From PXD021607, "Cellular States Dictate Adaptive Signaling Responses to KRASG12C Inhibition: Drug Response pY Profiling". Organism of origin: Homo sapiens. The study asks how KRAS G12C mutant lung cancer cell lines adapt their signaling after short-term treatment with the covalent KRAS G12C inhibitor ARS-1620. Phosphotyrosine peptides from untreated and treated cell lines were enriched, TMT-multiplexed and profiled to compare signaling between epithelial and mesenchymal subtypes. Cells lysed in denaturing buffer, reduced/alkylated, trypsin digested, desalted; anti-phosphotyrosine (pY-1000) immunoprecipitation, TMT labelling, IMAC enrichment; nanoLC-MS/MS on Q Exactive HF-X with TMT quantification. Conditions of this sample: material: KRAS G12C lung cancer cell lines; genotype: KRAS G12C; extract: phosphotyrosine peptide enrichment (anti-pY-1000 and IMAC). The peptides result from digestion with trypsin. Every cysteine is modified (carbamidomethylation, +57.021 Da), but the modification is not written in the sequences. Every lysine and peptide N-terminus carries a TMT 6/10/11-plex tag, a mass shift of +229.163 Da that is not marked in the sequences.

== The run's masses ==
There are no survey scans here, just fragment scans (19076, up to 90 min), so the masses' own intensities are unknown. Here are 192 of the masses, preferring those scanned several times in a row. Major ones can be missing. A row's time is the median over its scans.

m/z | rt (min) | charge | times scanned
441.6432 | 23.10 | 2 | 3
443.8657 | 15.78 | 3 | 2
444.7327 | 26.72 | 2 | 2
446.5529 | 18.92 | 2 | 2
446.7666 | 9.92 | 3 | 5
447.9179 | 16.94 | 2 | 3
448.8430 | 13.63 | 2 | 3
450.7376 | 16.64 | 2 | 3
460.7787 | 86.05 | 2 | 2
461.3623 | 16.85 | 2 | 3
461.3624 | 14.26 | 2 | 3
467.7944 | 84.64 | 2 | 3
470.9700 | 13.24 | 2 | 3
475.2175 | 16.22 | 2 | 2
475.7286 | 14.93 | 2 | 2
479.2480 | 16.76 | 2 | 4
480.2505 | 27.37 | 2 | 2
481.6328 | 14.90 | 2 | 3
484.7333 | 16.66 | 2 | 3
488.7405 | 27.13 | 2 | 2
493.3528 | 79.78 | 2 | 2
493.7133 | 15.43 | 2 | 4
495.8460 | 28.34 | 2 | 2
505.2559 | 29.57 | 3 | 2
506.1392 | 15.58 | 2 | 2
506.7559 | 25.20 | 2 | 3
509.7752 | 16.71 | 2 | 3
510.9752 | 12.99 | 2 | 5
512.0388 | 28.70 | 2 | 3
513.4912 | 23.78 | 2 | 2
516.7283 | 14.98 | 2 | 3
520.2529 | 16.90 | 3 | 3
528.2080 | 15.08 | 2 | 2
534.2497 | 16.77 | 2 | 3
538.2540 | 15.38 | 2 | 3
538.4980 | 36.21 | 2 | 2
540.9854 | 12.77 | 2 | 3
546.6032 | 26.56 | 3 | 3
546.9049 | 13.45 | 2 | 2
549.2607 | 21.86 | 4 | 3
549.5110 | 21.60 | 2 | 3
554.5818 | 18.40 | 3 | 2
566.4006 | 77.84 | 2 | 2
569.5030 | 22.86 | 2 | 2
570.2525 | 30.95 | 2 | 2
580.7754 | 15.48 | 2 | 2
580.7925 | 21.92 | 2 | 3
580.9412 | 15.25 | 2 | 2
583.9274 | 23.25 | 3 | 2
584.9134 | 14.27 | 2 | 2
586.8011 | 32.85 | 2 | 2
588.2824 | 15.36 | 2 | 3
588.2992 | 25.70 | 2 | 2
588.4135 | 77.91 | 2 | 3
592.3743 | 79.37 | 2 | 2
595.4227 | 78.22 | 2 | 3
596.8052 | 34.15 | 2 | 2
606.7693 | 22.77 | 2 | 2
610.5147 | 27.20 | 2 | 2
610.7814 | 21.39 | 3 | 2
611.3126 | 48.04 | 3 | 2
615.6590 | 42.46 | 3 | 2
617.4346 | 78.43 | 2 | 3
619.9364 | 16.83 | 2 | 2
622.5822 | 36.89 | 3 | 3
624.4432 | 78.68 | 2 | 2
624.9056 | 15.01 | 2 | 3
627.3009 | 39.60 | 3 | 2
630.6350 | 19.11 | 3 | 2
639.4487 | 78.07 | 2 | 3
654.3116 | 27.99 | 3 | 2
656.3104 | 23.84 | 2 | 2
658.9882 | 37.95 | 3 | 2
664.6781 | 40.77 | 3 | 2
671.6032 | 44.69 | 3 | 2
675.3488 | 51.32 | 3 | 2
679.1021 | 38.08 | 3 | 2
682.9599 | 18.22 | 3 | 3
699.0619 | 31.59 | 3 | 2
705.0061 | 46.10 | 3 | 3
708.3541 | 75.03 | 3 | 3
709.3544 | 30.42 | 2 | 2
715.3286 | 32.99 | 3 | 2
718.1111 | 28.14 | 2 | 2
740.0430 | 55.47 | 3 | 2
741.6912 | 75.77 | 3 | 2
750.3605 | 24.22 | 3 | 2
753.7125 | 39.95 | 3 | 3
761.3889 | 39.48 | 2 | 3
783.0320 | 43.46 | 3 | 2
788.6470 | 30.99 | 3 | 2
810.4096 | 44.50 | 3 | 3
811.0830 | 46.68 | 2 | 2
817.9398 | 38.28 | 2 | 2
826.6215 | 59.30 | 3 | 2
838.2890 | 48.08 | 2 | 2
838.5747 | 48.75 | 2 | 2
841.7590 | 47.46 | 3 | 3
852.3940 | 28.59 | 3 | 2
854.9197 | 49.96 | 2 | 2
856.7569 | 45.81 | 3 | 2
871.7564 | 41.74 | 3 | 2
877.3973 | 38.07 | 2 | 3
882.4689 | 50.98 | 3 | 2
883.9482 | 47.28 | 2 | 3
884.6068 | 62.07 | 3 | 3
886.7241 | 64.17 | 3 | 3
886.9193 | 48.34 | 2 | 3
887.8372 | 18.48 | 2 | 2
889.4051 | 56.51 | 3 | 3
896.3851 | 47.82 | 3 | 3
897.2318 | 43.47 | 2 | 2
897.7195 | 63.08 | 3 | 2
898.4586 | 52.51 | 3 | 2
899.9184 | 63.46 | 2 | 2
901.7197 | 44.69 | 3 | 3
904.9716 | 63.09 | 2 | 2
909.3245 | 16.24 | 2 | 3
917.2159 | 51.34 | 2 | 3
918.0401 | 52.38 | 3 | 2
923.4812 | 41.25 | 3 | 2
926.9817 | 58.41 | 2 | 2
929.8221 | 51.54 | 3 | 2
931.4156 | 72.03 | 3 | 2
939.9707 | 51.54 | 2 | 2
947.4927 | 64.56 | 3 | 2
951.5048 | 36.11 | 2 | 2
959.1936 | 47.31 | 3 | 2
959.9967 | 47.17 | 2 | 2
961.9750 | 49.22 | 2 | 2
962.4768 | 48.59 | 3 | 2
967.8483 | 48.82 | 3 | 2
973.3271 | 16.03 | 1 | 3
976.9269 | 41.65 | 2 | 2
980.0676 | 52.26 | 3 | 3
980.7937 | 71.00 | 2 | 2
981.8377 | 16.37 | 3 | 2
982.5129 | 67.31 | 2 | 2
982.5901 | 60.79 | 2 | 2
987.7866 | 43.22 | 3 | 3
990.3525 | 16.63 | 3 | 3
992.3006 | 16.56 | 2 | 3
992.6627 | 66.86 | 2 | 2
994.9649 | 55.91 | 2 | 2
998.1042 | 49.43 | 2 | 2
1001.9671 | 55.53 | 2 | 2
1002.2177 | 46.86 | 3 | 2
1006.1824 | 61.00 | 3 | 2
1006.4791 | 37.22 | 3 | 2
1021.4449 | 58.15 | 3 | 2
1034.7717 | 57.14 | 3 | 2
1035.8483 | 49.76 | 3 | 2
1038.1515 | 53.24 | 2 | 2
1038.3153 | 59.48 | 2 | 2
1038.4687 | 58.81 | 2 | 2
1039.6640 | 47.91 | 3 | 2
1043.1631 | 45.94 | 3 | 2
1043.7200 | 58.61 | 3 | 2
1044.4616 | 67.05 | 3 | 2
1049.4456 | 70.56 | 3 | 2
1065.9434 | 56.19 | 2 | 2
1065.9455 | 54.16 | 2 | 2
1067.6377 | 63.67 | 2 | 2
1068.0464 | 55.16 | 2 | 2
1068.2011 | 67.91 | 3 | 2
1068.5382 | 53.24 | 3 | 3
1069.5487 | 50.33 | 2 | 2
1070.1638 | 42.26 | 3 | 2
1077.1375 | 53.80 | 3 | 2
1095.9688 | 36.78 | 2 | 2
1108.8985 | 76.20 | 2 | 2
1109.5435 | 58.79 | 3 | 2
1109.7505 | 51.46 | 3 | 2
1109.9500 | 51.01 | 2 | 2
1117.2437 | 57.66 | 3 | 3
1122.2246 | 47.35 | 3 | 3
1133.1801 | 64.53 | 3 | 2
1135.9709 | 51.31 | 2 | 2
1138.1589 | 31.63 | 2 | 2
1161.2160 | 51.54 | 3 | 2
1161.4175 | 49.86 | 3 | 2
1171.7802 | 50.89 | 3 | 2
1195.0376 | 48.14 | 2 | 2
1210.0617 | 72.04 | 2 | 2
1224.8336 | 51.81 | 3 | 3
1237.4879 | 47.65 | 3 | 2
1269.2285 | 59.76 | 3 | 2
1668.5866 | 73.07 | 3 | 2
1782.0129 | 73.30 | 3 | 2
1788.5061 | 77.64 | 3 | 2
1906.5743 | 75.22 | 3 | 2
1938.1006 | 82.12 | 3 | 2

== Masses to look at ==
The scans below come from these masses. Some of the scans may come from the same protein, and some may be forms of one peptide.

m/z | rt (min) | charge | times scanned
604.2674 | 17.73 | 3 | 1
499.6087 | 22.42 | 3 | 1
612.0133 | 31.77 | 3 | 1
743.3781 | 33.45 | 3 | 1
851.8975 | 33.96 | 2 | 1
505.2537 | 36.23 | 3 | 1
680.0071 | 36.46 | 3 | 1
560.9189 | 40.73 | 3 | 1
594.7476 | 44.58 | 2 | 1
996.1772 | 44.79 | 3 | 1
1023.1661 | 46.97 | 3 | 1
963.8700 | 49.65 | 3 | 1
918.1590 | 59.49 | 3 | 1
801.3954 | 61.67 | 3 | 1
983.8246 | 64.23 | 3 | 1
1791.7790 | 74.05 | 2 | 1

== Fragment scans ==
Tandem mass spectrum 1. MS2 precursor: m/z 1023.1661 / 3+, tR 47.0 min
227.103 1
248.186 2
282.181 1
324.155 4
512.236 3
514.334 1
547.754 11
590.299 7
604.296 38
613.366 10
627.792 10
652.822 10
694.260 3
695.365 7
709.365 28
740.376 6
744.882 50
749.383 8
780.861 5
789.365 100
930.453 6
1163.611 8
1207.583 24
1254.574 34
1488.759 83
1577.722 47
Possible peptides:
1) AGRHEY[Phospho]ALPLAPPEPEY[Phospho]ATPIVER selected as M+2 (confidence 0.85)
2) other (confidence 0.15)
From: Discoidin, CUB and LCCL domain-containing protein 1 (DCBLD1, Q8N8Z6)
What each peak is:
m/z 227.103: int. PE
m/z 282.181: int. ALP
m/z 324.155: int. PPE
m/z 512.236: b6++
m/z 514.334: b3+
m/z 547.754: b7++
m/z 604.296: b8++
m/z 613.366: y5+
m/z 627.792: y10++
m/z 652.822: b9++
m/z 709.365: b10++
m/z 744.882: b11++
m/z 780.861: y13-NH3++
m/z 789.365: y13++
m/z 1207.583: b8+
m/z 1254.574: y10+
m/z 1488.759: b11+
m/z 1577.722: y13+

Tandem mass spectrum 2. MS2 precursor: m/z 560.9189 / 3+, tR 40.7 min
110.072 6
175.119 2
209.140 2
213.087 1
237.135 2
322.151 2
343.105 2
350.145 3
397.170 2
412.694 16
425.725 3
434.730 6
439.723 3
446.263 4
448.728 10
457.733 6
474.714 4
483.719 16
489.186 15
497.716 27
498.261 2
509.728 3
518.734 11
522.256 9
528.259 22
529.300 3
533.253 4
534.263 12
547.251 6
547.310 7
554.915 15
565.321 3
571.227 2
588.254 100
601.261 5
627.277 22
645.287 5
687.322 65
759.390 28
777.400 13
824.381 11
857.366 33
Possible peptides:
1) S[Phospho]FTPDHVVY[Phospho]AR (confidence 0.98)
From: Caveolae-associated protein 1 (CAVIN1, Q6NZI2)
What each peak is:
m/z 110.072: immonium H
m/z 175.119: y1+
m/z 209.140: int. HV-CO
m/z 213.087: int. PD
m/z 237.135: int. HV
m/z 343.105: int. VY[Phospho]
m/z 350.145: int. PDH
m/z 397.170: b1+
m/z 412.694: y6++
m/z 446.263: b2-H3PO4+
m/z 448.728: b6-H3PO4++
m/z 489.186: y3+
m/z 497.716: b6++
m/z 498.261: b7-H3PO4++
m/z 509.728: y8-H2O++
m/z 518.734: y8++
m/z 528.259: parent-H3PO4+++
m/z 547.251: b7++
m/z 547.310: b3-H3PO4+
m/z 554.915: parent-H2O+++
m/z 571.227: y4-NH3+
m/z 588.254: y4+
m/z 627.277: b3-H2O+
m/z 645.287: b3+
m/z 687.322: y5+
m/z 759.390: b5-H3PO4+
m/z 824.381: y6+
m/z 857.366: b5+

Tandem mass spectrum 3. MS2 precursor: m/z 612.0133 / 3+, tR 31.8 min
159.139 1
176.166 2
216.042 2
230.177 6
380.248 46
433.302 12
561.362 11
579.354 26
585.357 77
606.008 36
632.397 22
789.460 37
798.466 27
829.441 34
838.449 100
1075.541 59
Possible peptides:
1) GKDSLY[Phospho]AQGK (confidence 0.85)
2) GKDS[Phospho]LYAQGK (confidence 0.05)
The fragments leave the site open.
From: Large ribosomal subunit protein eL42 (RPL36A, P83881)
What each peak is under the best match:
m/z 380.248: b3++
m/z 433.302: y2+
m/z 561.362: y3+
m/z 579.354: parent-H3PO4+++
m/z 606.008: parent-H2O+++
m/z 632.397: y4+
m/z 1075.541: y7+

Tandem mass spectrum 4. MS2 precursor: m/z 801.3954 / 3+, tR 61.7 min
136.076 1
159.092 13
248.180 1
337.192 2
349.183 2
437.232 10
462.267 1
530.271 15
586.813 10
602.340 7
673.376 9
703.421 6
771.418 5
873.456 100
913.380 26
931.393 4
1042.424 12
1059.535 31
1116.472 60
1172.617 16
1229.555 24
Possible peptides:
1) DASVAEAWLLGQEPY[Phospho]LSSR selected as M+1 (confidence 0.99)
From: Spectrin beta chain, non-erythrocytic 1 (SPTBN1, Q01082)
What each peak is:
m/z 136.076: immonium Y
m/z 159.092: immonium W
m/z 349.183: y3+
m/z 462.267: y4+
m/z 602.340: b4+
m/z 673.376: b5+
m/z 873.456: b7+
m/z 913.380: y7-H2O+
m/z 931.393: y7+
m/z 1042.424: y8-NH3+
m/z 1059.535: b8+
m/z 1116.472: y9+
m/z 1172.617: b9+
m/z 1229.555: y10+

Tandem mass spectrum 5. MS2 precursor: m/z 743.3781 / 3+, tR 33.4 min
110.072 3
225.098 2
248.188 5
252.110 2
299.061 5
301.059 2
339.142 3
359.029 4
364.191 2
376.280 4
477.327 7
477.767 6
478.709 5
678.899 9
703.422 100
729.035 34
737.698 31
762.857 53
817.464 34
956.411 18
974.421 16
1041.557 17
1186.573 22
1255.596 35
Possible peptides:
1) ASGNY[Phospho]ATVISHNPETK selected as M+1 (confidence 0.90)
From: Large ribosomal subunit protein uL2 (RPL8, P62917)
What each peak is:
m/z 110.072: immonium H
m/z 225.098: int. SH
m/z 252.110: int. HN
m/z 339.142: int. SHN
m/z 376.280: y1+
m/z 477.327: y2+
m/z 477.767: y6++
m/z 703.422: y4+
m/z 762.857: b12++
m/z 817.464: y5+
m/z 956.411: b7-H2O+
m/z 974.421: b7+
m/z 1041.557: y7+
m/z 1186.573: b9+
m/z 1255.596: b10-H2O+

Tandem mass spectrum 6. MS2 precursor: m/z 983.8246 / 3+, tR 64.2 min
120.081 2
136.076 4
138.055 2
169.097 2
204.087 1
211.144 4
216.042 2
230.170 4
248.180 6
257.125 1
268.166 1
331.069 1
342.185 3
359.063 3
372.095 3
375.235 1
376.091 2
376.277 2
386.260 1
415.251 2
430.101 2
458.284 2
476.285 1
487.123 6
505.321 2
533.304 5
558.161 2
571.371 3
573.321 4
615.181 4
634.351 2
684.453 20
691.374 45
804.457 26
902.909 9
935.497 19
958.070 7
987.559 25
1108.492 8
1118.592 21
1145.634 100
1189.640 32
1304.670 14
Possible peptides:
1) LDLITSDMADY[Phospho]QQPLMIGTGTVTR selected as M+1 (confidence 0.95)
From: Discoidin, CUB and LCCL domain-containing protein 1 (DCBLD1, Q8N8Z6)
What each peak is:
m/z 136.076: immonium Y
m/z 211.144: int. PL
m/z 216.042: immonium Y(ph)
m/z 230.170: whole tag
m/z 257.125: int. QQ
m/z 331.069: int. DY[Phospho]-CO
m/z 342.185: int. PLM
m/z 359.063: int. DY[Phospho]
m/z 372.095: int. Y[Phospho]Q
m/z 375.235: y3+
m/z 430.101: int. ADY[Phospho]
m/z 458.284: b2+
m/z 476.285: y4+
m/z 487.123: int. DY[Phospho]Q
m/z 533.304: y5+
m/z 558.161: int. ADY[Phospho]Q
m/z 571.371: b3+
m/z 573.321: y11++
m/z 615.181: int. DY[Phospho]QQ
m/z 634.351: y6+
m/z 684.453: b4+
m/z 691.374: y7+
m/z 804.457: y8+
m/z 935.497: y9+
m/z 987.559: b7+
m/z 1118.592: b8+
m/z 1145.634: y11+
m/z 1189.640: b9+
m/z 1304.670: b10+

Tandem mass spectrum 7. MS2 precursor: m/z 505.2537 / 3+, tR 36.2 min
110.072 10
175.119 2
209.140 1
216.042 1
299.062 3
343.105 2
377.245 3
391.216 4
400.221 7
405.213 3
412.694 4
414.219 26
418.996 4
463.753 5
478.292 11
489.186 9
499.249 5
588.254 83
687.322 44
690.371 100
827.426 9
Against scan 2, this peptide measures about 167.00 Da lighter. Shared peaks include scan 2's y1+, y3+, y4+, y5+ and y6++. Shifted by that mass, divided by the ion's charge: scan 2's b3+ to 478.292 (b2+ here), b5+ to 690.371 (b4+ here), b6++ to 414.219 (b5++ here), b7++ to 463.753 (b6++ here).
Possible peptides:
1) FTPDHVVY[Phospho]AR (confidence 0.99)
From: Caveolae-associated protein 1 (CAVIN1, Q6NZI2)
What each peak is:
m/z 110.072: immonium H
m/z 175.119: y1+
m/z 216.042: immonium Y(ph)
m/z 343.105: int. VY[Phospho]
m/z 377.245: b1+
m/z 405.213: b5-H2O++
m/z 412.694: y6++
m/z 414.219: b5++
m/z 463.753: b6++
m/z 478.292: b2+
m/z 489.186: y3+
m/z 499.249: parent-H2O+++
m/z 588.254: y4+
m/z 687.322: y5+
m/z 690.371: b4+
m/z 827.426: b5+

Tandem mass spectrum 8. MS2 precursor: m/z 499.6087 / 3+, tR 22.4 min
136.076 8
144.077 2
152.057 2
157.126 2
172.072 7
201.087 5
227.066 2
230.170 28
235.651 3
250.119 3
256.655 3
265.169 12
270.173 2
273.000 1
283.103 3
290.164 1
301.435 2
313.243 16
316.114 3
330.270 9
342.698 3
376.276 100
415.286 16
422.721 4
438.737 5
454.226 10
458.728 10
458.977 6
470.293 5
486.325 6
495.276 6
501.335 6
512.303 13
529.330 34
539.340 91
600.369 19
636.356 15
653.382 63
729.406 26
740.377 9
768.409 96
Possible peptides:
1) QEEIDNYK (confidence 0.35)
2) other (confidence 0.65)
From: ELKS/Rab6-interacting/CAST family member 1 (ERC1, Q8IUD2), if the peptide is right
What each peak is:
m/z 136.076: immonium Y
m/z 230.170: whole tag
m/z 270.173: y2++
m/z 376.276: y1+
m/z 539.340: y2+
m/z 636.356: y3-NH3+
m/z 653.382: y3+
m/z 768.409: y4+

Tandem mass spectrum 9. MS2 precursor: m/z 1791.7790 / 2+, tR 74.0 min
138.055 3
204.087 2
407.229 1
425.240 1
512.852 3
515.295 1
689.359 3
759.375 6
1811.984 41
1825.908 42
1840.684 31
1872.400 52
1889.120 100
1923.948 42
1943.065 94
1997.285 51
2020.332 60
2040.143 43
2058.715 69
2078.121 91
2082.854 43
Possible peptides: unknown

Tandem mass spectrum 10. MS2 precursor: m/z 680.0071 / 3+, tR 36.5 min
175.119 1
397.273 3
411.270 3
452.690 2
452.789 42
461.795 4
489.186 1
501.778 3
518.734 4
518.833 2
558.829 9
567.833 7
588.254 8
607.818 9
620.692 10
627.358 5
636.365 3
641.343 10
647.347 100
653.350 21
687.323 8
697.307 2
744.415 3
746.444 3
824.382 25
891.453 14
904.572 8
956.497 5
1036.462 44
Against scan 2, the neutral mass is about 357.26 Da heavier. The peaks in common include that scan's y1+, y3+, y4+, y5+, y6+ and y8++.
Possible peptides:
1) KSFT[Phospho]PDHVVY[Phospho]AR (confidence 0.99)
From: Caveolae-associated protein 1 (CAVIN1, Q6NZI2)
What each peak is:
m/z 175.119: y1+
m/z 411.270: b3++
m/z 452.789: b4-H3PO4++
m/z 489.186: y3+
m/z 501.778: b4++
m/z 518.734: y8++
m/z 558.829: b6-H3PO4++
m/z 588.254: y4+
m/z 607.818: b6++
m/z 627.358: b7-H3PO4++
m/z 647.347: parent-H3PO4+++
m/z 687.323: y5+
m/z 824.382: y6+
m/z 904.572: b4-H3PO4+
m/z 1036.462: y8+

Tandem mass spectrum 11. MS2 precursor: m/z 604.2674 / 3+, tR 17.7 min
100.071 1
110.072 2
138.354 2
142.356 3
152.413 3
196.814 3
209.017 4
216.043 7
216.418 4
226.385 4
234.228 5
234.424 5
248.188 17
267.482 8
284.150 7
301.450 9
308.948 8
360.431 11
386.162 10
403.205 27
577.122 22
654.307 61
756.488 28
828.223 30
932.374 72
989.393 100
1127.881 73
Possible peptides:
1) SSGGGY[Phospho]GGGPAGGHGGNR (confidence 0.60)
2) other (confidence 0.40)
From: ATP-dependent DNA/RNA helicase DHX36 (DHX36, Q9H2U1), if the peptide is right
What each peak is:
m/z 110.072: immonium H
m/z 216.043: immonium Y(ph)
m/z 403.205: y4+
m/z 654.307: y7+
m/z 932.374: b8+
m/z 989.393: b9+

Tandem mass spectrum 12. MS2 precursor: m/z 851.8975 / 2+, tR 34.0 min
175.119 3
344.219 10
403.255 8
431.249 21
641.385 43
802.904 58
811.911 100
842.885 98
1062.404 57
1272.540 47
Possible peptides:
1) NSPLPNCTY[Phospho]ATR (confidence 0.90)
From: Tight junction-associated protein 1 (TJAP1, Q5JTD0)
What each peak is:
m/z 175.119: y1+
m/z 344.219: b1+
m/z 403.255: a2+
m/z 431.249: b2+
m/z 641.385: b4+
m/z 802.904: parent-H3PO4++
m/z 842.885: parent-H2O++
m/z 1062.404: y8+
m/z 1272.540: y10+

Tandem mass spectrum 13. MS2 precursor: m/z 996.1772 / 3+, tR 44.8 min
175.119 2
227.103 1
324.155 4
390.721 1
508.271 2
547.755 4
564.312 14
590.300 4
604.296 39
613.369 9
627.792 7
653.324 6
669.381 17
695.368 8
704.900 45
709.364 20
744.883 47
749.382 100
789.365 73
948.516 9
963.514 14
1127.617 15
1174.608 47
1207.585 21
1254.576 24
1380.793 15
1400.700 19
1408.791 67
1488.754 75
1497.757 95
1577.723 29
Possible peptides:
1) AGRHEY[Phospho]ALPLAPPEPEYATPIVER selected as M+1 (confidence 0.90)
From: Discoidin, CUB and LCCL domain-containing protein 1 (DCBLD1, Q8N8Z6)
What each peak is:
m/z 175.119: y1+
m/z 227.103: int. PE
m/z 324.155: int. PPE
m/z 390.721: b5++
m/z 547.755: b7++
m/z 604.296: b8++
m/z 613.369: y5+
m/z 709.364: b10++
m/z 744.883: b11++
m/z 749.382: y13++
m/z 948.516: y8+
m/z 1174.608: y10+
m/z 1207.585: b8+
m/z 1400.700: y12+
m/z 1488.754: b11+
m/z 1497.757: y13+

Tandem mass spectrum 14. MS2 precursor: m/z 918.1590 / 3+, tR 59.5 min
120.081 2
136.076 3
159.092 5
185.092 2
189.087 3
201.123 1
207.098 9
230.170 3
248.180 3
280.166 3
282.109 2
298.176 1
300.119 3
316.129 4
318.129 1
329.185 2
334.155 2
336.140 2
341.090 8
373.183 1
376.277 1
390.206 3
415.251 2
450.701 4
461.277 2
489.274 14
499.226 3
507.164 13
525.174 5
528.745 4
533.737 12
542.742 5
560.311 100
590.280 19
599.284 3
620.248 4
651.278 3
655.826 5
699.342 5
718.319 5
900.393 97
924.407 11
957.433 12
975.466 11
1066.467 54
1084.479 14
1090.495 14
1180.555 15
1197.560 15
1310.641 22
Possible peptides:
1) THTGEKPCECSKCNK (confidence 0.25)
2) ISSM[Oxidation]ERGLRDLEEEIQ[Deamidated]MLK (confidence 0.10)
3) ISSMERGLRDLEEEIQM[Oxidation]LK selected as M+1 (confidence 0.05)
4) other (confidence 0.60)
What each peak is under the best match:
m/z 230.170: whole tag
m/z 376.277: y1+
m/z 1180.555: b14-NH3++

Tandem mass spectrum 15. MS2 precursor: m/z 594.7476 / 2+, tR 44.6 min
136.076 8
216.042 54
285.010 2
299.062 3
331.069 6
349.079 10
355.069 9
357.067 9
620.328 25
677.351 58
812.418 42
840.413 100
Possible peptides:
1) FQDGYY[Phospho]S (confidence 0.95)
From: ATP-dependent DNA/RNA helicase DHX36 (DHX36, Q9H2U1)
What each peak is:
m/z 136.076: immonium Y
m/z 216.042: immonium Y(ph)
m/z 331.069: y2-H2O+
m/z 349.079: y2+
m/z 620.328: b3+
m/z 677.351: b4+
m/z 812.418: a5+
m/z 840.413: b5+

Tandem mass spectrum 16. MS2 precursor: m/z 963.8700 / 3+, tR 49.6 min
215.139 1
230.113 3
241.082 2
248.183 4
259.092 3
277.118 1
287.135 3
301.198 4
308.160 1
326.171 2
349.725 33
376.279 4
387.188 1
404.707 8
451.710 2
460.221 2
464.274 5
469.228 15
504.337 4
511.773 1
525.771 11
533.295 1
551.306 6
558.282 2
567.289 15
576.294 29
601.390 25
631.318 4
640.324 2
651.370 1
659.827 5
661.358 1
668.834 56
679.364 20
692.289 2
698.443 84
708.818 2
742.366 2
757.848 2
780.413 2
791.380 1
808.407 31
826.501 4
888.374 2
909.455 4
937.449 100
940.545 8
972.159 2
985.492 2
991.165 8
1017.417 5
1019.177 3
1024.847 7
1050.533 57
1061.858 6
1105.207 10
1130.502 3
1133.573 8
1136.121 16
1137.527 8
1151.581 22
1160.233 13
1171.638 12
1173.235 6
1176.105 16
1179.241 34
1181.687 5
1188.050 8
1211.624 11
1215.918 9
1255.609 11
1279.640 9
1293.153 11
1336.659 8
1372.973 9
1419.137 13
Possible peptides: not identified

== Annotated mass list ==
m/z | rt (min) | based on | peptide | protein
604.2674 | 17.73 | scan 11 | SSGGGY[Phospho]GGGPAGGHGGNR (uncertain) | DHX36, if the peptide is right
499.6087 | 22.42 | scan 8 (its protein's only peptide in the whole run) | QEEIDNYK (only a guess) | ERC1, if the peptide is right (rests on one peptide)
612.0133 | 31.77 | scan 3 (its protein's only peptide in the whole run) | GKDSLY[Phospho]AQGK (site uncertain) | RPL36A (rests on one peptide)
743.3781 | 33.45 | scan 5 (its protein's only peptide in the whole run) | ASGNY[Phospho]ATVISHNPETK selected as M+1 | RPL8 (rests on one peptide)
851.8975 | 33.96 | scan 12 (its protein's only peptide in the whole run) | NSPLPNCTY[Phospho]ATR | TJAP1 (rests on one peptide)
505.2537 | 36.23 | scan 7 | FTPDHVVY[Phospho]AR | CAVIN1
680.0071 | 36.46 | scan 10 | KSFT[Phospho]PDHVVY[Phospho]AR | CAVIN1
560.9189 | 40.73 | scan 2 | S[Phospho]FTPDHVVY[Phospho]AR | CAVIN1
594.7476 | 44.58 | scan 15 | FQDGYY[Phospho]S | DHX36
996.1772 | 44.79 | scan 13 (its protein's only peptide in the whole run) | AGRHEY[Phospho]ALPLAPPEPEYATPIVER selected as M+1 | DCBLD1 (rests on one peptide)
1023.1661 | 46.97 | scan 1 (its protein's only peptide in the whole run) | AGRHEY[Phospho]ALPLAPPEPEY[Phospho]ATPIVER selected as M+2 | DCBLD1 (rests on one peptide)
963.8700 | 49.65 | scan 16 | unlabelled | -
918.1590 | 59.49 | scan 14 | THTGEKPCECSKCNK (only a guess) | -
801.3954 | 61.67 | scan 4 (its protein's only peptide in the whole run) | DASVAEAWLLGQEPY[Phospho]LSSR selected as M+1 | SPTBN1 (rests on one peptide)
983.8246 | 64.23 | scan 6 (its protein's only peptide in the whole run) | LDLITSDMADY[Phospho]QQPLMIGTGTVTR selected as M+1 | DCBLD1 (rests on one peptide)
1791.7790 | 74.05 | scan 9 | unlabelled | -

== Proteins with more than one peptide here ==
- Scans 1, 6 and 13: 2 peptides of Discoidin, CUB and LCCL domain-containing protein 1 (DCBLD1, Q8N8Z6). These scans cover residues 530-553 and 584-607 of its 715 residues.
- Scans 2, 7 and 10: 3 peptides of Caveolae-associated protein 1 (CAVIN1, Q6NZI2). These scans cover residues 299-310 of its 390 residues.